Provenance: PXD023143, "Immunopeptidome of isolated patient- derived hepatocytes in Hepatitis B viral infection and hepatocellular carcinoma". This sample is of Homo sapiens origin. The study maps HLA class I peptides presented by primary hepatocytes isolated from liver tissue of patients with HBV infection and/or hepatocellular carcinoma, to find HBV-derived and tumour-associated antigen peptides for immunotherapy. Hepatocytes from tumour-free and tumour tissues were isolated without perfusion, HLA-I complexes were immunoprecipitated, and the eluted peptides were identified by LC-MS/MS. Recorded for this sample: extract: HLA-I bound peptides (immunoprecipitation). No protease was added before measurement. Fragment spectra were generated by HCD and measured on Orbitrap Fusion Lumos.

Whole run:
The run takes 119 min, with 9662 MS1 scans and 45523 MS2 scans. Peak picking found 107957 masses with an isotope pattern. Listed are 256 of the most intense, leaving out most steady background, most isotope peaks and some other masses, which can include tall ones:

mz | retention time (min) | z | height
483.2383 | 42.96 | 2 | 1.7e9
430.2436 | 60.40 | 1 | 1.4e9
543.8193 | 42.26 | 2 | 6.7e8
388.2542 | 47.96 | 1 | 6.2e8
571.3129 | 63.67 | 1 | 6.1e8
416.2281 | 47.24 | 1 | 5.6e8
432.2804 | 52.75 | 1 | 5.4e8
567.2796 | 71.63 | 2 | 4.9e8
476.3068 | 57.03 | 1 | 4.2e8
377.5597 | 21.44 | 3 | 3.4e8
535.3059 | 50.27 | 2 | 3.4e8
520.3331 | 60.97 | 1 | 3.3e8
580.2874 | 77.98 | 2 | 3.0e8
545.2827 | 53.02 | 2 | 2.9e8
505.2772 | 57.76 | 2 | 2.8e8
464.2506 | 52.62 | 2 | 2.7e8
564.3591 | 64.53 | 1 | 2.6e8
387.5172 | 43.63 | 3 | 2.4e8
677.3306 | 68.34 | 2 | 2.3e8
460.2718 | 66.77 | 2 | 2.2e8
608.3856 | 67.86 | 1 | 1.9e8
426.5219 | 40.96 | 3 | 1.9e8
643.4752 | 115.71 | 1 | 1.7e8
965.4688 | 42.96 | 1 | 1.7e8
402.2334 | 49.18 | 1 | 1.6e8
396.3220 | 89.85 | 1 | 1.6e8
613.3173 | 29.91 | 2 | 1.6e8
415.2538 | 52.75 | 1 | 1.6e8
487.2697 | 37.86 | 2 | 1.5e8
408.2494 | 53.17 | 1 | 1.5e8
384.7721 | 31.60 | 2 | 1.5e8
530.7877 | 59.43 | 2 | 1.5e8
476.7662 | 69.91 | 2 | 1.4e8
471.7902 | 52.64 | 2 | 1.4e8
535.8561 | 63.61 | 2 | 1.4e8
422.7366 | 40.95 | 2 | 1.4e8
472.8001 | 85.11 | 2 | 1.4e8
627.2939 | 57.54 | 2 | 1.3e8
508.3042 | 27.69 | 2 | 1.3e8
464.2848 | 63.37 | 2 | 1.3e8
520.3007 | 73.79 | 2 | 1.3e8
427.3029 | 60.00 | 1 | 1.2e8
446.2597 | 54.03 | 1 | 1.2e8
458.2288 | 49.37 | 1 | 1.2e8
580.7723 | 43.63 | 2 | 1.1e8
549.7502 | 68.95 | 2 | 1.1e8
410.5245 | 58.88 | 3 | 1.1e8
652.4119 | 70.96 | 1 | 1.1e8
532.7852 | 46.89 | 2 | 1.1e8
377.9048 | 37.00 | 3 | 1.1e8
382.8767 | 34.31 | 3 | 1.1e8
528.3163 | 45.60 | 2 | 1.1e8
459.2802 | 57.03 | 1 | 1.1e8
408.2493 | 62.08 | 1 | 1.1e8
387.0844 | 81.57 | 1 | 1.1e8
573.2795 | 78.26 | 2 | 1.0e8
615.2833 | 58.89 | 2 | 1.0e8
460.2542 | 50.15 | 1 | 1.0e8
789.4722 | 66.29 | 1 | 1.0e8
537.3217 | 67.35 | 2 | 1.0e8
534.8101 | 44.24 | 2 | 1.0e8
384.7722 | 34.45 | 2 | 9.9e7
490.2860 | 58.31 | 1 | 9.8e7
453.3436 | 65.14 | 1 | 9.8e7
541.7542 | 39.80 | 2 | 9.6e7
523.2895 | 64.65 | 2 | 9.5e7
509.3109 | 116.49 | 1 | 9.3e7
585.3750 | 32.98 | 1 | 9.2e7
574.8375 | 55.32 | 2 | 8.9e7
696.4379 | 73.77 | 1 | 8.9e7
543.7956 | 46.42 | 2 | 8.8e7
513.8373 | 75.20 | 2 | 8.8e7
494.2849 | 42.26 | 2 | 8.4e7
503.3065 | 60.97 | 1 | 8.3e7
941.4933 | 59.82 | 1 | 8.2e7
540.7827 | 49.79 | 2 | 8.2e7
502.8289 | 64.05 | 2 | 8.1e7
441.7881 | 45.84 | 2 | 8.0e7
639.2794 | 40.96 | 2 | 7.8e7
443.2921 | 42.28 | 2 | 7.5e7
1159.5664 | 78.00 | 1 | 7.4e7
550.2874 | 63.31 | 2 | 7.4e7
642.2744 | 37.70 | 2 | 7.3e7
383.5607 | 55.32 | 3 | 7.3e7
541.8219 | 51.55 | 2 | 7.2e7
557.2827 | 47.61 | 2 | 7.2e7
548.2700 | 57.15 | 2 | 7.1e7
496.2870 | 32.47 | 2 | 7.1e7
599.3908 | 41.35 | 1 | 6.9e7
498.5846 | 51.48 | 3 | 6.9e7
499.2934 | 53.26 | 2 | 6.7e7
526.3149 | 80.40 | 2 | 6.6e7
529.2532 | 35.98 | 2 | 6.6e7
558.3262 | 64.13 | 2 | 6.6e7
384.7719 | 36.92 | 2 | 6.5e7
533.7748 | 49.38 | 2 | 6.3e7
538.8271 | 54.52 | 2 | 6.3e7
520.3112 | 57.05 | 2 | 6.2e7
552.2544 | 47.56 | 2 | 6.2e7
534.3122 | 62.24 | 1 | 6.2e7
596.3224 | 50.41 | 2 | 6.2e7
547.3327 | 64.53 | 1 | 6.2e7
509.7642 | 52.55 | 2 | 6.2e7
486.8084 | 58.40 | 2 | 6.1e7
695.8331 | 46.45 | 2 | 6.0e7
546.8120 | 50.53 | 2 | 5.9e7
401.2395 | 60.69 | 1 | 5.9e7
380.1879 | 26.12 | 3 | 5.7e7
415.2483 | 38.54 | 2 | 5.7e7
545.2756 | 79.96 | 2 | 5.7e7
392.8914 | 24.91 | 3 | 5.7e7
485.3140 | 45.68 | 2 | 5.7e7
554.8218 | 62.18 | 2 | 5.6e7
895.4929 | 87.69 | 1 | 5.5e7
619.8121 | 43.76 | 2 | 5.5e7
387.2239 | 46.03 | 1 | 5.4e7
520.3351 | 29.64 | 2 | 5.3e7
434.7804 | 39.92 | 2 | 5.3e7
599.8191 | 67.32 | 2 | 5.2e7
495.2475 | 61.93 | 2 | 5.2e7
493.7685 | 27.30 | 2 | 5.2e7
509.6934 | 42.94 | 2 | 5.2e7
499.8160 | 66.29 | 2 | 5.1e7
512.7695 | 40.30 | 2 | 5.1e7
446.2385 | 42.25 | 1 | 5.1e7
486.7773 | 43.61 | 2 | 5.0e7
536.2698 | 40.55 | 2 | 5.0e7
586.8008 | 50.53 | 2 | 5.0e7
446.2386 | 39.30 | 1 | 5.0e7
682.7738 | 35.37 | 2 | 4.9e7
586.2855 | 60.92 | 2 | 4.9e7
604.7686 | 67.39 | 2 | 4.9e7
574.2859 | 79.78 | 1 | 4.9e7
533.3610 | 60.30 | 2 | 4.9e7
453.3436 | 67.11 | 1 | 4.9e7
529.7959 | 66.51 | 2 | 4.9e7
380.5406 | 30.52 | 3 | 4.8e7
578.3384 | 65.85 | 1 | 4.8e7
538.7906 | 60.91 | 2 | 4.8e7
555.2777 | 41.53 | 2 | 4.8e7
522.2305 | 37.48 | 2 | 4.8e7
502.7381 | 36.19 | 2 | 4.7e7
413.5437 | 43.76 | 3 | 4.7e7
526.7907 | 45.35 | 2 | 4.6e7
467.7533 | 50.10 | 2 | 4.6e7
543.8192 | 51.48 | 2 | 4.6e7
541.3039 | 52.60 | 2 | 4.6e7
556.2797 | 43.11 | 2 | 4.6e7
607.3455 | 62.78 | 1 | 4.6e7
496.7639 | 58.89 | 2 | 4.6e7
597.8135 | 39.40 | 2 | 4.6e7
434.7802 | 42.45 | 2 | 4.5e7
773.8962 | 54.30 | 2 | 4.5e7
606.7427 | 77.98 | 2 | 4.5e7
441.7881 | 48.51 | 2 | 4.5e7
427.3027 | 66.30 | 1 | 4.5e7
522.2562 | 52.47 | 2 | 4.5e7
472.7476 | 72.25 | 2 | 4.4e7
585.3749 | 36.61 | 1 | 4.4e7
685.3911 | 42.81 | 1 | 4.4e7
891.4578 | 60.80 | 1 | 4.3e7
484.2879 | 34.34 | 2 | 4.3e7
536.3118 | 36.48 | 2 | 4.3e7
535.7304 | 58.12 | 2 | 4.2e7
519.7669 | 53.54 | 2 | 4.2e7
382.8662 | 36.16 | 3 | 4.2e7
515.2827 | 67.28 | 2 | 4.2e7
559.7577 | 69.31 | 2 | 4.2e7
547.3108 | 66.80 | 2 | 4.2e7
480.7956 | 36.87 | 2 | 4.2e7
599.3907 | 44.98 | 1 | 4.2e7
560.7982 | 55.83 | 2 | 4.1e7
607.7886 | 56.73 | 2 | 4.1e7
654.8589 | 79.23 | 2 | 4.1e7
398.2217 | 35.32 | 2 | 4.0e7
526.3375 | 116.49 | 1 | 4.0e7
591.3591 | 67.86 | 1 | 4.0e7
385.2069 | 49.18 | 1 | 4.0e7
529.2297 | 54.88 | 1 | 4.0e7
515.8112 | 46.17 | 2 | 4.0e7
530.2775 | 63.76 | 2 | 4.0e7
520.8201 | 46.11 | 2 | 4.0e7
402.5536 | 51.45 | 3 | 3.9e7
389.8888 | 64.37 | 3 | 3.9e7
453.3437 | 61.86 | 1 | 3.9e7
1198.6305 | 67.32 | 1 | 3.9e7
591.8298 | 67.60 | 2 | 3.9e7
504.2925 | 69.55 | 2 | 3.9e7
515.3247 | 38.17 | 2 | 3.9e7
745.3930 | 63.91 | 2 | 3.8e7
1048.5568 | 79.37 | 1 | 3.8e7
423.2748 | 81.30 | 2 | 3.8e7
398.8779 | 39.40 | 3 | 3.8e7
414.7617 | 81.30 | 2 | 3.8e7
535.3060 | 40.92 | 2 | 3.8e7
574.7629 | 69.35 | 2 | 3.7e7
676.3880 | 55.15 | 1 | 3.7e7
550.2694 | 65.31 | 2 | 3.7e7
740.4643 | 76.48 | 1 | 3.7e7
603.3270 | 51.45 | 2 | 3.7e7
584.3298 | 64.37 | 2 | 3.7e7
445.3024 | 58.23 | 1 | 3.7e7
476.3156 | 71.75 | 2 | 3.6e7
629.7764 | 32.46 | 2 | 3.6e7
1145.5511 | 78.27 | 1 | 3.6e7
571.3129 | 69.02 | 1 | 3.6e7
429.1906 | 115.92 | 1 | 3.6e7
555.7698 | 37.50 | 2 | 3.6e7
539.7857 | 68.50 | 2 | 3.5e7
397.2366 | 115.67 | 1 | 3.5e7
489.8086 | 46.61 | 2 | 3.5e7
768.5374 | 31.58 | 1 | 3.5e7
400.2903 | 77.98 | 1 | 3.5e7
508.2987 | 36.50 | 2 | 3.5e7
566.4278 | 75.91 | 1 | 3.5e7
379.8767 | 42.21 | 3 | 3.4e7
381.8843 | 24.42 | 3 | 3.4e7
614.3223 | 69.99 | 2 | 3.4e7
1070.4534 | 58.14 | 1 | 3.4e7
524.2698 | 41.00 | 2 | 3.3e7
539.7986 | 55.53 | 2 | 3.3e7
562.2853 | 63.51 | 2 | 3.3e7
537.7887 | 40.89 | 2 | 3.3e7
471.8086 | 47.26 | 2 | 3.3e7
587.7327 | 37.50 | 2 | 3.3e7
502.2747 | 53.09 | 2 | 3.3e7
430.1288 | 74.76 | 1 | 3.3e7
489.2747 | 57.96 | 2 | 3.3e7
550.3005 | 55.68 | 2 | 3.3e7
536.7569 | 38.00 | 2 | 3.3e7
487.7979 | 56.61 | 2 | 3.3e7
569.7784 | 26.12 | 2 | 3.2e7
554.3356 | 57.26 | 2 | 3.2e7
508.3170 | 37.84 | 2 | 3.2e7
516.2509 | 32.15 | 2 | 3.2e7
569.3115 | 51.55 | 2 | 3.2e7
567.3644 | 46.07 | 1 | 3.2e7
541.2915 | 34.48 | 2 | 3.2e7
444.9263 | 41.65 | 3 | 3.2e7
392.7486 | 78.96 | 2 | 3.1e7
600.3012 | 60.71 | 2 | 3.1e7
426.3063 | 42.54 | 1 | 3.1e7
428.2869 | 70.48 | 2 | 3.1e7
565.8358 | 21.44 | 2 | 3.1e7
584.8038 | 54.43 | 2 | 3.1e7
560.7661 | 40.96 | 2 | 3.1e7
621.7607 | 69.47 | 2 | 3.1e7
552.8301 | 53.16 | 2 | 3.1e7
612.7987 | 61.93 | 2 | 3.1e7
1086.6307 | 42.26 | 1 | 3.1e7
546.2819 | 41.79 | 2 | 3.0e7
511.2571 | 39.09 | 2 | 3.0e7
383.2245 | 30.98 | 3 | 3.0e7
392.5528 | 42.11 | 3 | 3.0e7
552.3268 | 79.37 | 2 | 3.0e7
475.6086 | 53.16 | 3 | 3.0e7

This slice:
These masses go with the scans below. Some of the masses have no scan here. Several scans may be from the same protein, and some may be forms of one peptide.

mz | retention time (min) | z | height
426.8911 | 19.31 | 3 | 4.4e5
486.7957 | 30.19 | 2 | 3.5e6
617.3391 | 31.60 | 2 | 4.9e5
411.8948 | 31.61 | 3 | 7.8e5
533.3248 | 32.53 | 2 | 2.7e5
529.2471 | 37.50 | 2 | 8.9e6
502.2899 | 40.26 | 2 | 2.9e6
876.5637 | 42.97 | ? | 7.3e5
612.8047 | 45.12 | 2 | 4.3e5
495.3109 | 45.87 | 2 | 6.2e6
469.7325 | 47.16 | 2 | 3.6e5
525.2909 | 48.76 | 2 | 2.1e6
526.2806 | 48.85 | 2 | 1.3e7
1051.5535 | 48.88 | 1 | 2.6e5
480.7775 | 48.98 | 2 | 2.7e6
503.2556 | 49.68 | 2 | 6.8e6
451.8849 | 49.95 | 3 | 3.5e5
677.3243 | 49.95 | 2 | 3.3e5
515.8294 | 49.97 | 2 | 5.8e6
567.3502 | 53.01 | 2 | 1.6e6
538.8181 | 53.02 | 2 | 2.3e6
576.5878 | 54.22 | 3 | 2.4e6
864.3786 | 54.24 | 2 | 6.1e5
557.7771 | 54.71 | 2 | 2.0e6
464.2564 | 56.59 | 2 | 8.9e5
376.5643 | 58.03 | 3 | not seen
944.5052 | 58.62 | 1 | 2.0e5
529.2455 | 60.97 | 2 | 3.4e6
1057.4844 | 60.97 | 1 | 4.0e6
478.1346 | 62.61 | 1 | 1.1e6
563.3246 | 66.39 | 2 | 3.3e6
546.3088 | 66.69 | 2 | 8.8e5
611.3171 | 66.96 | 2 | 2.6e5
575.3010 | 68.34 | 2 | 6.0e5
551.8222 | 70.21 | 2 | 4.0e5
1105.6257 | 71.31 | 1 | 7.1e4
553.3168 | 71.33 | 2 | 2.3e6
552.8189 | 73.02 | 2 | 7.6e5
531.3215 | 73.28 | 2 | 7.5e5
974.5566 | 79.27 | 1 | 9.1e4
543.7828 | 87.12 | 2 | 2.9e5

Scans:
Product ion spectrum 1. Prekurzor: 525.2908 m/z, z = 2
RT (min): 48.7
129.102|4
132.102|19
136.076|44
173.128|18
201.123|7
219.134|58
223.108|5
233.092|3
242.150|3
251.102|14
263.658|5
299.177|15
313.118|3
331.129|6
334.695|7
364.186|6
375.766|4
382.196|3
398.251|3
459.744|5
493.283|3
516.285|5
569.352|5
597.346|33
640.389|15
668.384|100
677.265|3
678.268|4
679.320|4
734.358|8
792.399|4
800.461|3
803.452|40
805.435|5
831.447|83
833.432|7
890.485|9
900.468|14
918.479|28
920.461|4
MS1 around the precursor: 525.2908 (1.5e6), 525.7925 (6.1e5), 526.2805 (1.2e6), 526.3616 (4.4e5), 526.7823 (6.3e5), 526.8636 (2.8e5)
Top candidate: RQIQAAYSI - confident
Source protein: Poly [ADP-ribose] polymerase 1 (PARP1, P09874)
Fragment matches:
* 132.10 = y1
* 219.13 = y2
* 382.20 = y3
* 398.25 = b3
* 263.66 = b4^2
* 597.35 = b5
* 299.18 = b5^2
* 668.38 = b6
* 334.70 = b6^2
* 831.45 = b7
* 918.48 = b8
* 459.74 = b8^2
* 201.12 = y2-H2O
* 364.19 = y3-H2O
* 900.47 = b8-H2O
* 569.35 = a5
* 640.39 = a6
* 803.45 = a7
* 890.49 = a8
* 516.29 = p-H2O^2
* 223.11 = internal YS-CO
* 233.09 = internal YS-H2O
* 242.15 = internal QI
* 251.10 = internal YS
* 136.08 = Imm-Y

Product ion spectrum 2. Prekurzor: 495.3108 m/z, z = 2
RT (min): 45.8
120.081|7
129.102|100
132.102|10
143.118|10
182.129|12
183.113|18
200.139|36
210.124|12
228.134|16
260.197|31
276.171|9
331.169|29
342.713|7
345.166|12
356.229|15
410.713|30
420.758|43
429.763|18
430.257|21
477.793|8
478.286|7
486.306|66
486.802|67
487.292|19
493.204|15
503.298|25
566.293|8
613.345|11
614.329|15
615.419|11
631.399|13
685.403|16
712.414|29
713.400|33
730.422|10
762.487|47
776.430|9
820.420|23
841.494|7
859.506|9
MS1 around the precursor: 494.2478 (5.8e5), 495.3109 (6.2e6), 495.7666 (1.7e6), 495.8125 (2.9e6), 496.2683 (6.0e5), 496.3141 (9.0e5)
Top candidate: QVFKGAVKI - confident
Source protein: Squalene synthase (FDFT1, P37268)
Fragment matches:
* 132.10 = y1
* 260.20 = y2
* 615.42 = y6
* 762.49 = y7
* 228.13 = b2
* 503.30 = b4
* 730.42 = b7
* 429.76 = b8^2
* 210.12 = b2-H2O
* 613.35 = b6-H2O
* 614.33 = b6-NH3
* 712.41 = b7-H2O
* 713.40 = b7-NH3
* 841.49 = b8-NH3
* 420.76 = b8-H2O^2
* 200.14 = a2
* 486.31 = p-H2O^2
* 486.80 = p-NH3^2
* 276.17 = internal FK
* 356.23 = internal KGAV
* 120.08 = Imm-F

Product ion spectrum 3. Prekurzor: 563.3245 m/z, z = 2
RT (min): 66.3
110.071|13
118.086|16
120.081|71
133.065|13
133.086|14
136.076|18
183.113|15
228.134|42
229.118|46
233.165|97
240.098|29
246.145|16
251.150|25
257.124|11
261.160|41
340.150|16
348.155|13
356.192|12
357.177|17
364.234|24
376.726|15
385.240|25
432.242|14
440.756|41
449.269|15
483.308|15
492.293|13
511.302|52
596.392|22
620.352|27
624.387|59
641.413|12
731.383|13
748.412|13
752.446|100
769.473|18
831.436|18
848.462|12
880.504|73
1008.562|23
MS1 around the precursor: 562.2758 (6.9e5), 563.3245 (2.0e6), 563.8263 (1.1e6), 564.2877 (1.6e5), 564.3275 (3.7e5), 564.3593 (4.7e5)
Top candidate: FLLHIQQQV - confident
Source protein: Protein transport protein Sec24A (SEC24A, O95486)
Fragment matches:
* 118.09 = y1
* 246.15 = y2
* 261.16 = b2
* 511.30 = b4
* 624.39 = b5
* 752.45 = b6
* 376.73 = b6^2
* 880.50 = b7
* 440.76 = b7^2
* 1008.56 = b8
* 228.13 = y2-H2O
* 229.12 = y2-NH3
* 356.19 = y3-H2O
* 357.18 = y3-NH3
* 848.46 = y7-NH3
* 432.24 = b7-NH3^2
* 233.17 = a2
* 483.31 = a4
* 596.39 = a5
* 251.15 = internal LH
* 257.12 = internal QQ
* 364.23 = internal LLH
* 492.29 = internal LHIQ
* 110.07 = Imm-H
* 120.08 = Imm-F

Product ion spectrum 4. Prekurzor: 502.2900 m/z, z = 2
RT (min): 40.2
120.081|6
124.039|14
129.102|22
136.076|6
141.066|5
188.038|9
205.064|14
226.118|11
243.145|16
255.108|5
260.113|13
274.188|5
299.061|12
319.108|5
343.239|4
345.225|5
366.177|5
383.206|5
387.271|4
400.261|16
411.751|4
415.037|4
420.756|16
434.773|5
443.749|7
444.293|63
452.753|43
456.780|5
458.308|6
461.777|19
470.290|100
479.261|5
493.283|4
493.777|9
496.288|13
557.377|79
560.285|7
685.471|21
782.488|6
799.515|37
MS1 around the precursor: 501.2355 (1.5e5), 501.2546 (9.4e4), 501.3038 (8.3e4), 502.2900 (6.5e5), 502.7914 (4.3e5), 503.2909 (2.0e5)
Top candidate: GM(+15.99)NKIGLRV - confident
Source protein: Zinc finger FYVE domain-containing protein 16 (ZFYVE16, Q7Z3T8)
Fragment matches:
* 274.19 = y2
* 387.27 = y3
* 444.29 = y4
* 557.38 = y5
* 685.47 = y6
* 343.24 = y6^2
* 799.52 = y7
* 400.26 = y7^2
* 205.06 = b2
* 319.11 = b3
* 560.29 = b5
* 443.75 = b8^2
* 782.49 = y7-NH3
* 141.07 = b2-CH4SO
* 255.11 = b3-CH4SO
* 383.21 = b4-CH4SO
* 496.29 = b5-CH4SO
* 470.29 = p-CH4SO^2
* 493.28 = p-H2O^2
* 493.78 = p-NH3^2
* 243.15 = internal NK

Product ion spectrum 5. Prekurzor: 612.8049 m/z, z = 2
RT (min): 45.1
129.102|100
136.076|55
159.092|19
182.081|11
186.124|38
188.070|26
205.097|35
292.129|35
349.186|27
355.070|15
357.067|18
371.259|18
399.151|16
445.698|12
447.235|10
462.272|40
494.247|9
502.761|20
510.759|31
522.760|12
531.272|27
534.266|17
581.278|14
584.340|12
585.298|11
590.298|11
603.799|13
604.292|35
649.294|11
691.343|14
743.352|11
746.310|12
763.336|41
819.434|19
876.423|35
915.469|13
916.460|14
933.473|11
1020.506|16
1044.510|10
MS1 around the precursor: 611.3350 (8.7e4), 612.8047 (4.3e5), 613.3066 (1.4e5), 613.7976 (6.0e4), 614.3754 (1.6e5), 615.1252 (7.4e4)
Top candidate: not identified

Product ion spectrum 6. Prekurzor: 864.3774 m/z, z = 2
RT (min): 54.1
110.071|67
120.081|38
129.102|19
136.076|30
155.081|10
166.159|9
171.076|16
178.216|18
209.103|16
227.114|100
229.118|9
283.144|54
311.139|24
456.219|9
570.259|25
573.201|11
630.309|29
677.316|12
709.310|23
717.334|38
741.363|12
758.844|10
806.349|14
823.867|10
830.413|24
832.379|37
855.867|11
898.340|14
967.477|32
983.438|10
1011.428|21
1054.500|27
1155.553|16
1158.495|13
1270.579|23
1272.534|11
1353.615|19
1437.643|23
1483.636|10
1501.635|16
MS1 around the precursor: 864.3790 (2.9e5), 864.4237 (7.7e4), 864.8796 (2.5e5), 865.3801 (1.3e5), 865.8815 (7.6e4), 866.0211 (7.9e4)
Top candidate: FYM(+15.99)DTSHLFNTQHA - confident
Source protein: Protein PRRC2C (PRRC2C, Q9Y520)
Fragment matches:
* 227.11 = y2
* 456.22 = y4
* 570.26 = y5
* 717.33 = y6
* 830.41 = y7
* 967.48 = y8
* 1054.50 = y9
* 1155.55 = y10
* 1270.58 = y11
* 709.31 = y12^2
* 311.14 = b2
* 573.20 = b4
* 898.34 = b7
* 1011.43 = b8
* 1158.50 = b9
* 1272.53 = b10
* 1501.64 = b12
* 209.10 = y2-H2O
* 1353.62 = y12-CH4SO
* 677.32 = y12-CH4SO^2
* 1437.64 = b12-CH4SO
* 1483.64 = b12-H2O
* 283.14 = a2
* 832.38 = p-CH4SO^2
* 855.87 = p-NH3^2
* 110.07 = Imm-H
* 120.08 = Imm-F
* 136.08 = Imm-Y

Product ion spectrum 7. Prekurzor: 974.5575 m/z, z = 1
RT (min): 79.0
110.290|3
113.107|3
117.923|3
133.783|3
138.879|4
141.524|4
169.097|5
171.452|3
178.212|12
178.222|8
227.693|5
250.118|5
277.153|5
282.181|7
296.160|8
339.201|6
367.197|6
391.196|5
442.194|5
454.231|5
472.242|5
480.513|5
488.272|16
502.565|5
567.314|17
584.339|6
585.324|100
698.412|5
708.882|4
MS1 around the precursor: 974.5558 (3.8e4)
Top candidate: YLLPPTASI - confident
Source protein: Nuclear pore complex protein Nup98-Nup96 (NUP98, P52948)
Fragment matches:
* 488.27 = y5
* 585.32 = y6
* 698.41 = y7
* 277.15 = b2
* 584.34 = b5
* 567.31 = y6-H2O
* 296.16 = internal PPT
* 367.20 = internal PPTA
* 454.23 = internal PPTAS

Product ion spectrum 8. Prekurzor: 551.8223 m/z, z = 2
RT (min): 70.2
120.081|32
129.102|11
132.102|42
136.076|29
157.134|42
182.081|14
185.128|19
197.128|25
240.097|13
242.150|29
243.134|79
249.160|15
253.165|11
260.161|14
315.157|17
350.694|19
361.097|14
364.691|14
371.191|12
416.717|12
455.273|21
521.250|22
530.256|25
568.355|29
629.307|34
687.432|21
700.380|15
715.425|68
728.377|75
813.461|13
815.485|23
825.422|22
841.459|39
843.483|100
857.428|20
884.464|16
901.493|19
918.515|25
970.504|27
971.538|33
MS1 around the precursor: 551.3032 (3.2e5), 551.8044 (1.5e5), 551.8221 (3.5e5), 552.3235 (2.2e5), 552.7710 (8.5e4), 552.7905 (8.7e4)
Top candidate: ALNRLFQQI - confident
Source protein: Protein SGT1 homolog (SUGT1, Q9Y2Z0)
Fragment matches:
* 132.10 = y1
* 260.16 = y2
* 918.52 = y7
* 185.13 = b2
* 455.27 = b4
* 568.36 = b5
* 715.43 = b6
* 843.48 = b7
* 971.54 = b8
* 242.15 = y2-H2O
* 243.13 = y2-NH3
* 371.19 = y3-NH3
* 901.49 = y7-NH3
* 157.13 = a2
* 687.43 = a6
* 815.49 = a7
* 120.08 = Imm-F

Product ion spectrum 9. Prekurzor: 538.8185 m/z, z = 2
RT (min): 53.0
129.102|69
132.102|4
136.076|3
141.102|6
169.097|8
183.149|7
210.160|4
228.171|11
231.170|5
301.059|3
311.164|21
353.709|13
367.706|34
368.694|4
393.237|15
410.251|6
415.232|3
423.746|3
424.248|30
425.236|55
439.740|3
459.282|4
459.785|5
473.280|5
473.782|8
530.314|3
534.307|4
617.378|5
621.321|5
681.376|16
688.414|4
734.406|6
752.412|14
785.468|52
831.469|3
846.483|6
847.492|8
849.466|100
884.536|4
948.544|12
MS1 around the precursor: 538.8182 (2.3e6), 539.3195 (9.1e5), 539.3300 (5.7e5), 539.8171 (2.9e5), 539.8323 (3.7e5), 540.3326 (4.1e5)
Top candidate: KVPAFVRM(+15.99)I - confident
Source protein: Phosphatidylinositol transfer protein beta isoform (PITPNB, P48739)
Fragment matches:
* 132.10 = y1
* 534.31 = y4
* 681.38 = y5
* 752.41 = y6
* 849.47 = y7
* 425.24 = y7^2
* 228.17 = b2
* 617.38 = y5-CH4SO
* 688.41 = y6-CH4SO
* 785.47 = y7-CH4SO
* 393.24 = y7-CH4SO^2
* 884.54 = y8-CH4SO
* 210.16 = b2-H2O
* 415.23 = internal VPAF

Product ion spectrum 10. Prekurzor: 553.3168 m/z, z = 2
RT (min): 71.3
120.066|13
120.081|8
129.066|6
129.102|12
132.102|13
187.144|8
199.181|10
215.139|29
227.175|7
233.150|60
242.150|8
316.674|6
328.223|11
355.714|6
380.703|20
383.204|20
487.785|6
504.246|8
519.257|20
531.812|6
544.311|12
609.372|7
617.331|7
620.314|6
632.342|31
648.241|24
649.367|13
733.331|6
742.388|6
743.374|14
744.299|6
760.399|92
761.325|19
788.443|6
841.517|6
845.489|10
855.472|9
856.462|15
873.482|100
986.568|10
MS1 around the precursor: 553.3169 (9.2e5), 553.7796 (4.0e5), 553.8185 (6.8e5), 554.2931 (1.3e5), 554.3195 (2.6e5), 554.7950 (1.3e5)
Top candidate: KQFDIQLLT - confident
Source protein: Glutamate--cysteine ligase regulatory subunit (GCLM, P48507)
Fragment matches:
* 120.07 = y1
* 233.15 = y2
* 519.26 = b4
* 632.34 = b5
* 316.67 = b5^2
* 760.40 = b6
* 380.70 = b6^2
* 873.48 = b7
* 986.57 = b8
* 215.14 = y2-H2O
* 328.22 = y3-H2O
* 742.39 = b6-H2O
* 743.37 = b6-NH3
* 855.47 = b7-H2O
* 856.46 = b7-NH3
* 845.49 = a7
* 544.31 = p-H2O^2
* 199.18 = internal LL-CO
* 227.18 = internal LL
* 242.15 = internal IQ
* 504.25 = internal QFDI
* 120.08 = Imm-F

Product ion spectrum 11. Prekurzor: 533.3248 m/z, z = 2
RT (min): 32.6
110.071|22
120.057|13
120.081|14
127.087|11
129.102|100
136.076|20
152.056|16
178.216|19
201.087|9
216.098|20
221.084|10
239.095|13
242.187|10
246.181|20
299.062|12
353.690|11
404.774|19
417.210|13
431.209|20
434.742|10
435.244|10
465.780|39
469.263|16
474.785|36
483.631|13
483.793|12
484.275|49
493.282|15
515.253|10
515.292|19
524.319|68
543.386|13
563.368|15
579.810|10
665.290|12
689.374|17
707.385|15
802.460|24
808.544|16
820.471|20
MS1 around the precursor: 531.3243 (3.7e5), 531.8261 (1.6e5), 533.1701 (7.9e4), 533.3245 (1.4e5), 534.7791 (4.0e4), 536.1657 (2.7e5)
Top candidate: EQHKALLKV - confident
Source protein: mRNA export factor GLE1 (GLE1, Q53GS7)
Fragment matches:
* 246.18 = y2
* 543.39 = y5
* 808.54 = y7
* 404.77 = y7^2
* 707.39 = b6
* 820.47 = b7
* 474.79 = b8^2
* 689.37 = b6-H2O
* 802.46 = b7-H2O
* 465.78 = b8-H2O^2
* 524.32 = p-H2O^2
* 110.07 = Imm-H

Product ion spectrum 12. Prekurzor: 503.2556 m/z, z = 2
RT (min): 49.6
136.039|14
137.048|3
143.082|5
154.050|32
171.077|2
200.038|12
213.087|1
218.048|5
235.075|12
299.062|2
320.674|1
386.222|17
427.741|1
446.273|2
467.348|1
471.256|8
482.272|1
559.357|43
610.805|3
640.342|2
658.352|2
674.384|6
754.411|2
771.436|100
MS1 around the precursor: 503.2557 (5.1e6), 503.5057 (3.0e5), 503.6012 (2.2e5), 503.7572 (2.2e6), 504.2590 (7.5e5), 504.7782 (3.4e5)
Top candidate: SM(+15.99)PDIRSAL - confident
Source protein: Olfactomedin-like protein 2B (OLFML2B, Q68BL8)
Fragment matches:
* 446.27 = y4
* 559.36 = y5
* 674.38 = y6
* 771.44 = y7
* 386.22 = y7^2
* 235.08 = b2
* 754.41 = y7-NH3
* 171.08 = b2-CH4SO
* 471.26 = p-CH4SO^2
* 213.09 = internal PD
* 482.27 = internal PDIR
* 640.34 = internal PDIRSA

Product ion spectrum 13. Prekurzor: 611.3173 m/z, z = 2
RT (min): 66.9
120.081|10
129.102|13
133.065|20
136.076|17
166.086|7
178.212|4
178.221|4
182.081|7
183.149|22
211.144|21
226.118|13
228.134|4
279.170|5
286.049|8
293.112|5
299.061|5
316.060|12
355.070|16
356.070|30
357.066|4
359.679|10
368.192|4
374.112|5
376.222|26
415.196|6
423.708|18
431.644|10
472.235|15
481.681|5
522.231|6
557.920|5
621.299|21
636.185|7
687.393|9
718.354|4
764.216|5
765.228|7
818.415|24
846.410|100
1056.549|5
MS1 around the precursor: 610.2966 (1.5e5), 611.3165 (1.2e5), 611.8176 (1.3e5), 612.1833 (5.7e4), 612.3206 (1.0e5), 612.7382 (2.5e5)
Top candidate: SYRDVPQPLF - confident
Source protein: Protein transport protein Sec24A (SEC24A, O95486)
Fragment matches:
* 166.09 = y1
* 279.17 = y2
* 376.22 = y3
* 522.23 = b4
* 621.30 = b5
* 718.35 = b6
* 359.68 = b6^2
* 846.41 = b7
* 423.71 = b7^2
* 472.24 = b8^2
* 1056.55 = b9
* 415.20 = b7-NH3^2
* 818.42 = a7
* 183.15 = internal PL-CO
* 211.14 = internal PL
* 226.12 = internal PQ
* 120.08 = Imm-F
* 136.08 = Imm-Y

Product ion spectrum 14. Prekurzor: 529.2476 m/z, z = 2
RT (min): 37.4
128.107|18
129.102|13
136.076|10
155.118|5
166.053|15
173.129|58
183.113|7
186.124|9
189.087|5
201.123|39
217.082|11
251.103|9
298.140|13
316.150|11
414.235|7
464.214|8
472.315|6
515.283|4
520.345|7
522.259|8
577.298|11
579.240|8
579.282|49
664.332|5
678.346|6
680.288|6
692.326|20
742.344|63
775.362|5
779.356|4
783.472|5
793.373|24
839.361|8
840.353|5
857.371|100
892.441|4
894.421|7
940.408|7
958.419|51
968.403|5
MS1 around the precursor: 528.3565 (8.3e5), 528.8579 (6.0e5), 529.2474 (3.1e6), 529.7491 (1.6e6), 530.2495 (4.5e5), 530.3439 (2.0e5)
Top candidate: VTDYGKDLM(+15.99) - confident
Source protein: Apolipoprotein A-II (APOA2, P02652)
Fragment matches:
* 166.05 = y1
* 522.26 = y4
* 579.28 = y5
* 742.34 = y6
* 857.37 = y7
* 958.42 = y8
* 201.12 = b2
* 316.15 = b3
* 664.33 = b6
* 779.36 = b7
* 892.44 = b8
* 515.28 = y5-CH4SO
* 678.35 = y6-CH4SO
* 793.37 = y7-CH4SO
* 839.36 = y7-H2O
* 894.42 = y8-CH4SO
* 940.41 = y8-H2O
* 183.11 = b2-H2O
* 298.14 = b3-H2O
* 173.13 = a2
* 186.12 = internal GK
* 189.09 = internal TD-CO
* 217.08 = internal TD
* 414.24 = internal GKDL
* 464.21 = internal DYGK
* 136.08 = Imm-Y

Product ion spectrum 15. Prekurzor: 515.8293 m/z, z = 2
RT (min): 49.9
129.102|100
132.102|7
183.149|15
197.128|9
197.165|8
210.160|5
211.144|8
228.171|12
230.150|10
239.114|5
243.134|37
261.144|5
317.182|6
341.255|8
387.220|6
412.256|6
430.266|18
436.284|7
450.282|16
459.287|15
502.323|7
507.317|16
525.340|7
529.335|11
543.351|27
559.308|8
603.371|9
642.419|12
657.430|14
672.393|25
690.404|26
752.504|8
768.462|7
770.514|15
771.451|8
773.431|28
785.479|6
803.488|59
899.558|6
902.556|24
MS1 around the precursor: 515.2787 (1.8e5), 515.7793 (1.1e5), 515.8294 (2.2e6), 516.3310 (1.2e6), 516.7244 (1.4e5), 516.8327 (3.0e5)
Top candidate: KVLSTKIEI - confident
Source protein: Protein SGT1 homolog (SUGT1, Q9Y2Z0)
Fragment matches:
* 132.10 = y1
* 261.14 = y2
* 502.32 = y4
* 603.37 = y5
* 690.40 = y6
* 803.49 = y7
* 902.56 = y8
* 228.17 = b2
* 341.26 = b3
* 529.34 = b5
* 657.43 = b6
* 770.51 = b7
* 899.56 = b8
* 450.28 = b8^2
* 243.13 = y2-H2O
* 672.39 = y6-H2O
* 785.48 = y7-H2O
* 210.16 = b2-H2O
* 211.14 = b2-NH3
* 752.50 = b7-H2O
* 507.32 = p-NH3^2
* 230.15 = internal TK
* 317.18 = internal STK
* 430.27 = internal LSTK

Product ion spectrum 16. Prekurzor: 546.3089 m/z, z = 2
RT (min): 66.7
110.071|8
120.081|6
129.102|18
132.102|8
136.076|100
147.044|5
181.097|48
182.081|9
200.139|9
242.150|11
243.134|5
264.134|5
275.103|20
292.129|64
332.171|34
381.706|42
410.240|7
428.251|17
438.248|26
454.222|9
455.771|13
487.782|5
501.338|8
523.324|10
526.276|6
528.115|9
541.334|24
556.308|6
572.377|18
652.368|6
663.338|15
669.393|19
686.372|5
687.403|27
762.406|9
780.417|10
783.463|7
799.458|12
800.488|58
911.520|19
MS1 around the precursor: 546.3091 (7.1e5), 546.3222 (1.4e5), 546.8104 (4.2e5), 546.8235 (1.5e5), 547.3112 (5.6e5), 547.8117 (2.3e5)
Top candidate: YQLDAKLQL - confident
Source protein: Plexin-B2 (PLXNB2, O15031)
Fragment matches:
* 132.10 = y1
* 501.34 = y4
* 572.38 = y5
* 687.40 = y6
* 800.49 = y7
* 292.13 = b2
* 242.15 = y2-H2O
* 243.13 = y2-NH3
* 669.39 = y6-H2O
* 783.46 = y7-NH3
* 911.52 = y8-NH3
* 455.77 = y8-H2O^2
* 275.10 = b2-NH3
* 264.13 = a2
* 200.14 = internal AK
* 428.25 = internal LDAK
* 136.08 = Imm-Y

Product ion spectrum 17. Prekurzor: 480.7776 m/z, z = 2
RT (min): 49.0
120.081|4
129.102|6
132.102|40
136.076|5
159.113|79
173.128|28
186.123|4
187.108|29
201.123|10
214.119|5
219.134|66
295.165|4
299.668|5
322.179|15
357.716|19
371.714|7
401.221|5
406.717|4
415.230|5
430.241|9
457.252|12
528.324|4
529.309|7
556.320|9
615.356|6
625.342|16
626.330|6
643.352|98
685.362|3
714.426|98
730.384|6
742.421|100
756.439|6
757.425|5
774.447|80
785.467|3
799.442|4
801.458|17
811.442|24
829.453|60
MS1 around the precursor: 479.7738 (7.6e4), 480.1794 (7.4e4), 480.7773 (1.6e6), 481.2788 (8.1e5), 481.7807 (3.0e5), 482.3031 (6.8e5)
Top candidate: SVSRVNVSI - confident
Source protein: 11-beta-hydroxysteroid dehydrogenase 1 (HSD11B1, P28845)
Fragment matches:
* 132.10 = y1
* 219.13 = y2
* 774.45 = y7
* 187.11 = b2
* 430.24 = b4
* 529.31 = b5
* 643.35 = b6
* 322.18 = b6^2
* 742.42 = b7
* 371.71 = b7^2
* 829.45 = b8
* 415.23 = b8^2
* 201.12 = y2-H2O
* 756.44 = y7-H2O
* 757.43 = y7-NH3
* 625.34 = b6-H2O
* 626.33 = b6-NH3
* 811.44 = b8-H2O
* 406.72 = b8-NH3^2
* 159.11 = a2
* 615.36 = a6
* 714.43 = a7
* 801.46 = a8
* 186.12 = internal VN-CO
* 214.12 = internal VN
* 457.25 = internal SRVN

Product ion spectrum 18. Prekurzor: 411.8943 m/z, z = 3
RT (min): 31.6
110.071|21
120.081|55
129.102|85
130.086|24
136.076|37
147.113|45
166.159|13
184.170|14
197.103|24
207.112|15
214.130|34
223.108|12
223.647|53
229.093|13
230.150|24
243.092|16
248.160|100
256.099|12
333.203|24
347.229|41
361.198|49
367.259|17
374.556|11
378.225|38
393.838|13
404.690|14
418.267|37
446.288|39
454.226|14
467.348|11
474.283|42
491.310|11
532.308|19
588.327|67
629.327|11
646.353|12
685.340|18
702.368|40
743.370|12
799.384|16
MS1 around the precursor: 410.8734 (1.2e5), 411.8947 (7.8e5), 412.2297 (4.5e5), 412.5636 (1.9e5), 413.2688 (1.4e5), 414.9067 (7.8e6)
Top candidate: GRFINNNAVTK - confident
Source protein: Cullin-1 (CUL1, Q13616)
Fragment matches:
* 147.11 = y1
* 248.16 = y2
* 347.23 = y3
* 418.27 = y4
* 532.31 = y5
* 646.35 = y6
* 214.13 = b2
* 361.20 = b3
* 474.28 = b4
* 588.33 = b5
* 702.37 = b6
* 129.10 = y1-H2O
* 130.09 = y1-NH3
* 230.15 = y2-H2O
* 629.33 = y6-NH3
* 743.37 = y7-NH3
* 197.10 = b2-NH3
* 685.34 = b6-NH3
* 799.38 = b7-NH3
* 333.20 = a3
* 446.29 = a4
* 229.09 = internal NN
* 120.08 = Imm-F

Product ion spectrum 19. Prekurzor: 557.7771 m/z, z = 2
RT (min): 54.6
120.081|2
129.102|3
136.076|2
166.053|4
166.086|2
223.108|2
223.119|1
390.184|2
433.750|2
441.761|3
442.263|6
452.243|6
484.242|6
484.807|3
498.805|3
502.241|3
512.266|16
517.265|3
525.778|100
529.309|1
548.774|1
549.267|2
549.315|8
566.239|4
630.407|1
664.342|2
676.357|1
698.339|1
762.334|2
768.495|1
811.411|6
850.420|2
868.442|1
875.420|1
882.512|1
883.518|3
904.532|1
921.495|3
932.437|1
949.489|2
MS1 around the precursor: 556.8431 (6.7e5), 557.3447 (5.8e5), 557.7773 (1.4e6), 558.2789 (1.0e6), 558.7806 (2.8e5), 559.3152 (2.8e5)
Top candidate: M(+15.99)RFDGRLGF - confident
Source protein: U8 snoRNA-decapping enzyme (NUDT16, Q96DE0)
Fragment matches:
* 166.09 = y1
* 223.11 = y2
* 549.32 = y5
* 664.34 = y6
* 811.41 = y7
* 566.24 = b4
* 390.18 = b6^2
* 502.24 = b4-CH4SO
* 762.33 = b6-NH3
* 875.42 = b7-NH3
* 932.44 = b8-NH3
* 525.78 = p-CH4SO^2
* 548.77 = p-H2O^2
* 549.27 = p-NH3^2
* 120.08 = Imm-F

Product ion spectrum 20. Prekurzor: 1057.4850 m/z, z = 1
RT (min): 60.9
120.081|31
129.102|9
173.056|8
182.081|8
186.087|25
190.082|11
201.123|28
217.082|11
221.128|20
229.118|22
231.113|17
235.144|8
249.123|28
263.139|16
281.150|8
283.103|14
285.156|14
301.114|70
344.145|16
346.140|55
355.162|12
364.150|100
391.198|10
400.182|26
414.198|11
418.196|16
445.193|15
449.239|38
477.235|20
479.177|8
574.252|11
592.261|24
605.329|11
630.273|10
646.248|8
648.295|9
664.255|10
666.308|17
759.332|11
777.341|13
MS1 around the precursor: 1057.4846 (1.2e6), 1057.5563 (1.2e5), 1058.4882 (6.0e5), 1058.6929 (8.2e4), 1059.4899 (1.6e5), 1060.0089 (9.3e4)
Top candidate: FTDIDGQVY - confident
Source protein: WD repeat-containing protein 11 (WDR11, Q9BZH6)
Fragment matches:
* 182.08 = y1
* 281.15 = y2
* 249.12 = b2
* 364.15 = b3
* 477.24 = b4
* 592.26 = b5
* 777.34 = b7
* 263.14 = y2-H2O
* 391.20 = y3-H2O
* 574.25 = b5-H2O
* 759.33 = b7-H2O
* 221.13 = a2
* 449.24 = a4
* 285.16 = internal GQV
* 301.11 = internal DGQ
* 344.15 = internal DID
* 400.18 = internal DGQV
* 414.20 = internal IDGQ
* 445.19 = internal TDID
* 120.08 = Imm-F

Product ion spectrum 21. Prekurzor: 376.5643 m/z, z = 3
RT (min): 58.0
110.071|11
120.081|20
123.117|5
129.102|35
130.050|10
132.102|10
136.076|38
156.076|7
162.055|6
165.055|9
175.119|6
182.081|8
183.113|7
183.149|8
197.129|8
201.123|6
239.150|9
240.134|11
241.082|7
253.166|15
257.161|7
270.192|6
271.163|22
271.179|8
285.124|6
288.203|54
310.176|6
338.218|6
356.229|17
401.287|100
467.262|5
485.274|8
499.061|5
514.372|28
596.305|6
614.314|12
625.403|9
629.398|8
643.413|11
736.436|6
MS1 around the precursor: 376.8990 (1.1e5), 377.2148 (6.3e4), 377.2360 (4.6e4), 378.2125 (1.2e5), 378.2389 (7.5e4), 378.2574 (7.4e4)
Top candidate: KQVEEILRL - confident
Source protein: Unconventional myosin-X (MYO10, Q9HD67)
Fragment matches:
* 132.10 = y1
* 288.20 = y2
* 401.29 = y3
* 514.37 = y4
* 643.41 = y5
* 257.16 = b2
* 356.23 = b3
* 485.27 = b4
* 614.31 = b5
* 270.19 = y2-H2O
* 271.18 = y2-NH3
* 625.40 = y5-H2O
* 239.15 = b2-H2O
* 240.13 = b2-NH3
* 120.08 = b2-H2O^2
* 338.22 = b3-H2O
* 467.26 = b4-H2O
* 596.31 = b5-H2O

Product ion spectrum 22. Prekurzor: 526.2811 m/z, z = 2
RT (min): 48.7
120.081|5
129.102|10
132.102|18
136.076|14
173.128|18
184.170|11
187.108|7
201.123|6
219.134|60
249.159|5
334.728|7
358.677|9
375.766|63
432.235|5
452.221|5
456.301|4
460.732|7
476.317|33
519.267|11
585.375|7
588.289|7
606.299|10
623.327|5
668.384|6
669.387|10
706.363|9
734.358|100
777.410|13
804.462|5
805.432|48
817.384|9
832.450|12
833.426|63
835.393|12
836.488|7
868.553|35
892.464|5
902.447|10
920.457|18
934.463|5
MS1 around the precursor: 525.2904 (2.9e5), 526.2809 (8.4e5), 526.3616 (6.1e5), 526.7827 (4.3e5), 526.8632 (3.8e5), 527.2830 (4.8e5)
Top candidate: RQFSSQVSI - confident
Source protein: Nuclear pore complex protein Nup85 (NUP85, Q9BW27)
Fragment matches:
* 132.10 = y1
* 219.13 = y2
* 432.24 = b3
* 519.27 = b4
* 606.30 = b5
* 734.36 = b6
* 833.43 = b7
* 920.46 = b8
* 460.73 = b8^2
* 201.12 = y2-H2O
* 588.29 = b5-H2O
* 358.68 = b6-H2O^2
* 902.45 = b8-H2O
* 452.22 = b8-NH3^2
* 706.36 = a6
* 805.43 = a7
* 892.46 = a8
* 187.11 = internal VS
* 120.08 = Imm-F

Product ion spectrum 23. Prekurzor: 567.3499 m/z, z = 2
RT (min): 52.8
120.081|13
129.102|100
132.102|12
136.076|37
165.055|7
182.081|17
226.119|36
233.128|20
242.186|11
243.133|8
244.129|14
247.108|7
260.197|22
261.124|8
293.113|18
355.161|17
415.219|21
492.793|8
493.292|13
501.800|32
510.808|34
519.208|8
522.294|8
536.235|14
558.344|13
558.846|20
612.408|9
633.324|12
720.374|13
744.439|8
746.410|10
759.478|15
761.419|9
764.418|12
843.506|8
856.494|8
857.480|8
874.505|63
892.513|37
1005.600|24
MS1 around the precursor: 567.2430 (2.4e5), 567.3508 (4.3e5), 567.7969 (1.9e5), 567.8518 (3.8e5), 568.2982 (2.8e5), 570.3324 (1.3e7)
Top candidate: KLKEIFDKI - confident
Source protein: mRNA export factor GLE1 (GLE1, Q53GS7)
Fragment matches:
* 132.10 = y1
* 260.20 = y2
* 522.29 = y4
* 764.42 = y6
* 892.51 = y7
* 1005.60 = y8
* 242.19 = b2
* 612.41 = b5
* 759.48 = b6
* 874.51 = b7
* 501.80 = b8^2
* 746.41 = y6-H2O
* 856.49 = b7-H2O
* 857.48 = b7-NH3
* 492.79 = b8-H2O^2
* 493.29 = b8-NH3^2
* 558.34 = p-H2O^2
* 243.13 = internal EI
* 244.13 = internal DK
* 120.08 = Imm-F

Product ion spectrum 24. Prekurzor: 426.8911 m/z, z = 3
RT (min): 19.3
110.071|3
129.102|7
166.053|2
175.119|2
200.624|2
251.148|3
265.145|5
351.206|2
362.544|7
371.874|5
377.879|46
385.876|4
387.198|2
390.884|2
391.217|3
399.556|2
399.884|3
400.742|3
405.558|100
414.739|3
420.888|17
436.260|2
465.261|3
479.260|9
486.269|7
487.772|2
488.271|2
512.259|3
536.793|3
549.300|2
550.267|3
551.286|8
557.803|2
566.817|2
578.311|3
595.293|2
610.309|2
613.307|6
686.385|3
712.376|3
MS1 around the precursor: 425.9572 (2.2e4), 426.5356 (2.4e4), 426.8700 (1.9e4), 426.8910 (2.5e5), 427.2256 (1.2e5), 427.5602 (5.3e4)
Top candidate: RRSETVVERM(+15.99) - confident
Source protein: Plexin-B2 (PLXNB2, O15031)
Fragment matches:
* 166.05 = y1
* 550.27 = y4
* 200.62 = b3^2
* 265.15 = b4^2
* 414.74 = b7^2
* 479.26 = b8^2
* 387.20 = y3-CH4SO
* 486.27 = y4-CH4SO
* 686.39 = y6-CH4SO
* 512.26 = b4-NH3
* 613.31 = b5-NH3
* 712.38 = b6-NH3
* 405.56 = p-CH4SO^3
* 420.89 = p-H2O^3

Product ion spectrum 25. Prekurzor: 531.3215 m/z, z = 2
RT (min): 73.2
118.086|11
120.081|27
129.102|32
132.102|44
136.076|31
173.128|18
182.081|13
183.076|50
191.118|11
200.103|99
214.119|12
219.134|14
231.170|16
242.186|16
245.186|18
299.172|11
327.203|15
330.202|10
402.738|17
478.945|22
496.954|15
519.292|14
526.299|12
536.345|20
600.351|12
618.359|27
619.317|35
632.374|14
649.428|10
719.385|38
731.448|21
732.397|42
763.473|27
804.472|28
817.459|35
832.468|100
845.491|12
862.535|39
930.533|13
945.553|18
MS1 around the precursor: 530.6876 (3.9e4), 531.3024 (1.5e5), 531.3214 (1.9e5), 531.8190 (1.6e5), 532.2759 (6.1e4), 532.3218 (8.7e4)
Top candidate: AQVNLKYLL - confident
Source protein: Poly [ADP-ribose] polymerase 1 (PARP1, P09874)
Fragment matches:
* 132.10 = y1
* 245.19 = y2
* 536.35 = y4
* 649.43 = y5
* 763.47 = y6
* 862.54 = y7
* 200.10 = b2
* 299.17 = b3
* 526.30 = b5
* 817.46 = b7
* 930.53 = b8
* 183.08 = b2-NH3
* 214.12 = internal VN
* 242.19 = internal LK
* 327.20 = internal VNL
* 519.29 = internal NLKY
* 136.08 = Imm-Y

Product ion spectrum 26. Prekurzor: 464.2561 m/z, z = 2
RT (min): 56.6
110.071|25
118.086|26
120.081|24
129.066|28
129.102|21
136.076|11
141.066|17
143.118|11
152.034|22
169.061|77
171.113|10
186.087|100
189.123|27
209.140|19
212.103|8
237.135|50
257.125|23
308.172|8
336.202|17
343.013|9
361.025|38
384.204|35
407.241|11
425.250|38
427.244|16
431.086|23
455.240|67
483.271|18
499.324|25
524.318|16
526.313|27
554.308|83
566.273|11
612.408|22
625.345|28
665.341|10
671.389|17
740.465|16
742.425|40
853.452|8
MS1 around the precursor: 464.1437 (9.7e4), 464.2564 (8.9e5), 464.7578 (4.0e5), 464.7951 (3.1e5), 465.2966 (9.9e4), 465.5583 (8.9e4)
Top candidate: GQAFVHVAV - confident
Source protein: Transmembrane protein 187 (TMEM187, Q14656)
Fragment matches:
* 118.09 = y1
* 189.12 = y2
* 425.25 = y4
* 524.32 = y5
* 671.39 = y6
* 742.43 = y7
* 186.09 = b2
* 257.13 = b3
* 171.11 = y2-H2O
* 407.24 = y4-H2O
* 853.45 = y8-NH3
* 169.06 = b2-NH3
* 209.14 = internal VH-CO
* 237.14 = internal VH
* 308.17 = internal HVA
* 336.20 = internal VHV
* 384.20 = internal FVH
* 455.24 = internal AFVH
* 483.27 = internal FVHV
* 110.07 = Imm-H
* 120.08 = Imm-F

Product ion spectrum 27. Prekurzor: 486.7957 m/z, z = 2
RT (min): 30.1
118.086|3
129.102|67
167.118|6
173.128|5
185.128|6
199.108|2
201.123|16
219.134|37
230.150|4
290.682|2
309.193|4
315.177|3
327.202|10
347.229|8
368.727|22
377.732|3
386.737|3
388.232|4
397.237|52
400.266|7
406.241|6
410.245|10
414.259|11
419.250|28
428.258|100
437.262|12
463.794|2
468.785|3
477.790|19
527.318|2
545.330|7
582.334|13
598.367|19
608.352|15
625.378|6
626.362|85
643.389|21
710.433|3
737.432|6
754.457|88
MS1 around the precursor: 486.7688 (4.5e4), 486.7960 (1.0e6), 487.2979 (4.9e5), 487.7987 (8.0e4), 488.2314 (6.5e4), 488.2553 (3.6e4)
Top candidate: RSALPTKTV - confident
Source protein: Zinc finger HIT domain-containing protein 3 (ZNHIT3, Q15649)
Fragment matches:
* 118.09 = y1
* 219.13 = y2
* 347.23 = y3
* 545.33 = y5
* 315.18 = b3
* 428.26 = b4
* 626.36 = b6
* 754.46 = b7
* 377.73 = b7^2
* 201.12 = y2-H2O
* 527.32 = y5-H2O
* 608.35 = b6-H2O
* 737.43 = b7-NH3
* 368.73 = b7-H2O^2
* 419.25 = b8-H2O^2
* 400.27 = a4
* 598.37 = a6
* 477.79 = p-H2O^2
* 185.13 = internal AL
* 199.11 = internal PT
* 230.15 = internal TK
* 309.19 = internal PTK-H2O
* 327.20 = internal PTK

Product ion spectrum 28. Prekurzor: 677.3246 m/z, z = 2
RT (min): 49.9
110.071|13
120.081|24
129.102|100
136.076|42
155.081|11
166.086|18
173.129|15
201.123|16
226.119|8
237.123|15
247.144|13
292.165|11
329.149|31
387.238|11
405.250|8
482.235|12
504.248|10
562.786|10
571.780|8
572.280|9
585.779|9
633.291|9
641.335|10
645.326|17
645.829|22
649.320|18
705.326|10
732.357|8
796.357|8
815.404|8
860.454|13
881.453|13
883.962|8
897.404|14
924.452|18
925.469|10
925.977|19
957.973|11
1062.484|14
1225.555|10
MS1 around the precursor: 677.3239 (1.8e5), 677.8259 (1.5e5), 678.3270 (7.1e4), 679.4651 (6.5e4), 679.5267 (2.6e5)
Top candidate: KYLEDM(+15.99)KTYF - confident
Source protein: Serpin B10 (SERPINB10, P48595)
Fragment matches:
* 166.09 = y1
* 329.15 = y2
* 705.33 = y5
* 1062.48 = y8
* 1225.56 = y9
* 292.17 = b2
* 405.25 = b3
* 649.32 = b5
* 796.36 = b6
* 924.45 = b7
* 641.34 = y5-CH4SO
* 387.24 = b3-H2O
* 732.36 = b6-CH4SO
* 860.45 = b7-CH4SO
* 504.25 = b8-H2O^2
* 585.78 = b9-H2O^2
* 645.33 = p-CH4SO^2
* 120.08 = Imm-F
* 136.08 = Imm-Y
* 645.83 = p-CH4SO^2 M+1

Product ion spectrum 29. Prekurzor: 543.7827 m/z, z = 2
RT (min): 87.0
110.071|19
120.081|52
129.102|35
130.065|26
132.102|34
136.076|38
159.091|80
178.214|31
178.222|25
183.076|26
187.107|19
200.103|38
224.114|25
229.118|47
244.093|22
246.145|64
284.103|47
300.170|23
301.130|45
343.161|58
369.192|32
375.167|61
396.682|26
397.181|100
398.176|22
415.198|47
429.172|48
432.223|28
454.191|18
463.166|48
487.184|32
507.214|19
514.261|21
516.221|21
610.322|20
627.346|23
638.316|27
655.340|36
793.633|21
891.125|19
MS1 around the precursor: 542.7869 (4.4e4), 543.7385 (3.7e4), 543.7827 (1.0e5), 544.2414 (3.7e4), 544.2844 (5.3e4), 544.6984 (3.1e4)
Top candidate: AQNDLIWNI - confident
Source protein: Poly [ADP-ribose] polymerase 1 (PARP1, P09874)
Fragment matches:
* 132.10 = y1
* 246.15 = y2
* 432.22 = y3
* 200.10 = b2
* 429.17 = b4
* 655.34 = b6
* 229.12 = y2-NH3
* 415.20 = y3-NH3
* 183.08 = b2-NH3
* 638.32 = b6-NH3
* 627.35 = a6
* 343.16 = internal NDL
* 159.09 = Imm-W

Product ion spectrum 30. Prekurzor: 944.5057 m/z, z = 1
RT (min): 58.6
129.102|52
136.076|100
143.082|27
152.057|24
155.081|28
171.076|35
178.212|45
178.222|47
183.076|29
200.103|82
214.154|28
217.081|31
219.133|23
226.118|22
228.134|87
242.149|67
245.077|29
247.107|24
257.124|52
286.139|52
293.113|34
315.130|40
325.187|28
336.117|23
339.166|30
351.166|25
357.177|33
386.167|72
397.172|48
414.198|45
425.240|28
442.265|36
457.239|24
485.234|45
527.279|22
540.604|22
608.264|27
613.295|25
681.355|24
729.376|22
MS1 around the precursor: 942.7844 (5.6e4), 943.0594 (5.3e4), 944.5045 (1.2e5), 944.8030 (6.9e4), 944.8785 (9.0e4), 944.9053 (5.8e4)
Top candidate: AQGEVQLTV - probable
Source protein: Plexin-B2 (PLXNB2, O15031)
Fragment matches:
* 219.13 = y2
* 200.10 = b2
* 257.12 = b3
* 386.17 = b4
* 485.23 = b5
* 613.30 = b6
* 442.27 = y4-H2O
* 457.24 = a5
* 286.14 = internal GEV
* 315.13 = internal QGE
* 339.17 = internal EVQ-H2O
* 357.18 = internal EVQ
* 414.20 = internal QGEV

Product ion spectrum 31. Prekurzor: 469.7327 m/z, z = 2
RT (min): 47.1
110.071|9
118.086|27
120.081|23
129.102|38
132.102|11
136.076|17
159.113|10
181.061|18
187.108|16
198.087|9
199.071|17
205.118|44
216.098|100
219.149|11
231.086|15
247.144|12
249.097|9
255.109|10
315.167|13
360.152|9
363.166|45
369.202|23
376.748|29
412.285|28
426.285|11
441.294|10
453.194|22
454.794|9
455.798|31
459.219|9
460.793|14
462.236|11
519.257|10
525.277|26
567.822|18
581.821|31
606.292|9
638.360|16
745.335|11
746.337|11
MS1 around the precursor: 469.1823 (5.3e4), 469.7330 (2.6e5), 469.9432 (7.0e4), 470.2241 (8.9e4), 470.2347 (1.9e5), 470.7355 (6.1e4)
Top candidate: SQFVGSQSV - confident
Source protein: Nuclear pore complex protein Nup98-Nup96 (NUP98, P52948)
Fragment matches:
* 118.09 = y1
* 205.12 = y2
* 216.10 = b2
* 363.17 = b3
* 462.24 = b4
* 519.26 = b5
* 606.29 = b6
* 187.11 = y2-H2O
* 315.17 = y3-H2O
* 459.22 = y5-H2O
* 198.09 = b2-H2O
* 199.07 = b2-NH3
* 219.15 = internal FV-CO
* 247.14 = internal FV
* 360.15 = internal GSQS
* 120.08 = Imm-F

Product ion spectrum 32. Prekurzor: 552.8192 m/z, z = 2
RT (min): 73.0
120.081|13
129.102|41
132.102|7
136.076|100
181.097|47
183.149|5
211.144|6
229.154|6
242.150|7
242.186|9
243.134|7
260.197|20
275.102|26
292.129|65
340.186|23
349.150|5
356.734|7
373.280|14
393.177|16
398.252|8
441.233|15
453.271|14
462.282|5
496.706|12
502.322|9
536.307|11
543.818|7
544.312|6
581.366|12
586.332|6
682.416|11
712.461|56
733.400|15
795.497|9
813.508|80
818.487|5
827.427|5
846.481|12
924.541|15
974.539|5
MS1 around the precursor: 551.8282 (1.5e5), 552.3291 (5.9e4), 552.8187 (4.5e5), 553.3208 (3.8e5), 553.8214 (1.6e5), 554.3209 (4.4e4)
Top candidate: YQTPLELKL - confident
Source protein: Nuclear pore complex protein Nup98-Nup96 (NUP98, P52948)
Fragment matches:
* 132.10 = y1
* 260.20 = y2
* 373.28 = y3
* 502.32 = y4
* 712.46 = y6
* 356.73 = y6^2
* 813.51 = y7
* 292.13 = b2
* 393.18 = b3
* 242.19 = y2-H2O
* 795.50 = y7-H2O
* 398.25 = y7-H2O^2
* 924.54 = y8-NH3
* 462.28 = y8-H2O^2
* 275.10 = b2-NH3
* 827.43 = b7-H2O
* 543.82 = p-H2O^2
* 183.15 = internal PL-CO
* 211.14 = internal PL
* 243.13 = internal LE
* 340.19 = internal PLE
* 441.23 = internal TPLE
* 453.27 = internal PLEL
* 581.37 = internal PLELK
* 136.08 = Imm-Y

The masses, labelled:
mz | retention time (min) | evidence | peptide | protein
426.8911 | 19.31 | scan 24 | RRSETVVERM(+15.99) | PLXNB2
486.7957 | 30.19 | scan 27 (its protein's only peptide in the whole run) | RSALPTKTV | ZNHIT3 (rests on one peptide)
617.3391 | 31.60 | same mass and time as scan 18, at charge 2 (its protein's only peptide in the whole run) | GRFINNNAVTK | CUL1 (rests on one peptide)
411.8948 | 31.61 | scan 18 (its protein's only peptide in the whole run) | GRFINNNAVTK | CUL1 (rests on one peptide)
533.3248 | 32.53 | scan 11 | EQHKALLKV | GLE1
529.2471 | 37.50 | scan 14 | VTDYGKDLM(+15.99) | APOA2
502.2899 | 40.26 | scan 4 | GM(+15.99)NKIGLRV | ZFYVE16
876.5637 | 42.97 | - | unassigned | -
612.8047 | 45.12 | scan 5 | unassigned | -
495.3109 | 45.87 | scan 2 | QVFKGAVKI | FDFT1
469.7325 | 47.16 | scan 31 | SQFVGSQSV | NUP98
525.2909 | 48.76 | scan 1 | RQIQAAYSI | PARP1
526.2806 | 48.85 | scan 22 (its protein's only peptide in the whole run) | RQFSSQVSI | NUP85 (rests on one peptide)
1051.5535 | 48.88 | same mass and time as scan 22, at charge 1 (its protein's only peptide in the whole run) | RQFSSQVSI | NUP85 (rests on one peptide)
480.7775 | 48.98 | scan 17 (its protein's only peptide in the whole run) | SVSRVNVSI | HSD11B1 (rests on one peptide)
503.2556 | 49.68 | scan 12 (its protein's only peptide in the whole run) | SM(+15.99)PDIRSAL | OLFML2B (rests on one peptide)
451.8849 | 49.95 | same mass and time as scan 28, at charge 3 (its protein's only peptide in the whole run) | KYLEDM(+15.99)KTYF | SERPINB10 (rests on one peptide)
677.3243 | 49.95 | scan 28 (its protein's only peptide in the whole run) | KYLEDM(+15.99)KTYF | SERPINB10 (rests on one peptide)
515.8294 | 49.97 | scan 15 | KVLSTKIEI | SUGT1
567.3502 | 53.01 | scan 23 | KLKEIFDKI | GLE1
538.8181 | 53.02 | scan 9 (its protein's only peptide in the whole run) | KVPAFVRM(+15.99)I | PITPNB (rests on one peptide)
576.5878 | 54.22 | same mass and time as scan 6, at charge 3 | FYM(+15.99)DTSHLFNTQHA | PRRC2C
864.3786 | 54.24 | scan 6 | FYM(+15.99)DTSHLFNTQHA | PRRC2C
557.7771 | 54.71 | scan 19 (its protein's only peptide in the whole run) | M(+15.99)RFDGRLGF | NUDT16 (rests on one peptide)
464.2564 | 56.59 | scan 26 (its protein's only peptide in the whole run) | GQAFVHVAV | TMEM187 (rests on one peptide)
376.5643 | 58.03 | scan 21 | KQVEEILRL | MYO10
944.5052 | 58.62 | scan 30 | AQGEVQLTV | PLXNB2
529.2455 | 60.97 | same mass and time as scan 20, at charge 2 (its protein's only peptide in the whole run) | FTDIDGQVY | WDR11 (rests on one peptide)
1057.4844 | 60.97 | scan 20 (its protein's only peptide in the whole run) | FTDIDGQVY | WDR11 (rests on one peptide)
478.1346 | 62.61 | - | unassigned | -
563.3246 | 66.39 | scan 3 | FLLHIQQQV | SEC24A
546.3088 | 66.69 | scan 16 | YQLDAKLQL | PLXNB2
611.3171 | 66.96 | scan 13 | SYRDVPQPLF | SEC24A
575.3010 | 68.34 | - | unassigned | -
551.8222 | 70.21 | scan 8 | ALNRLFQQI | SUGT1
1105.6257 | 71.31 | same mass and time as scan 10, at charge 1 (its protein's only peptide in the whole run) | KQFDIQLLT | GCLM (rests on one peptide)
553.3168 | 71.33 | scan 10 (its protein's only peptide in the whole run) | KQFDIQLLT | GCLM (rests on one peptide)
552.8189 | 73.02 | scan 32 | YQTPLELKL | NUP98
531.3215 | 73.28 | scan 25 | AQVNLKYLL | PARP1
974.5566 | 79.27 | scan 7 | YLLPPTASI | NUP98
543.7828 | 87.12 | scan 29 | AQNDLIWNI | PARP1

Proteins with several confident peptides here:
- Scans 1, 25 and 29: 3 peptides of Poly [ADP-ribose] polymerase 1 (PARP1, P09874). These scans cover residues 240-248, 704-712 and 995-1003 of its 1014 residues.
- Scans 3 and 13: 2 peptides of Protein transport protein Sec24A (SEC24A, O95486). These scans cover residues 230-239 and 1083-1091 of its 1093 residues.
- Scans 7, 31 and 32: 3 peptides of Nuclear pore complex protein Nup98-Nup96 (NUP98, P52948). These scans cover residues 1215-1223, 1363-1371 and 1434-1442 of its 1817 residues.
- Scans 8 and 15: 2 peptides of Protein SGT1 homolog (SUGT1, Q9Y2Z0). These scans cover residues 236-244 and 308-316 of its 365 residues.
- Scans 11 and 23: 2 peptides of mRNA export factor GLE1 (GLE1, Q53GS7). These scans cover residues 266-274 and 440-448 of its 698 residues.
- Scans 16, 24 and 30: 3 peptides of Plexin-B2 (PLXNB2, O15031). These scans cover residues 55-63, 533-541 and 1391-1400 of its 1838 residues.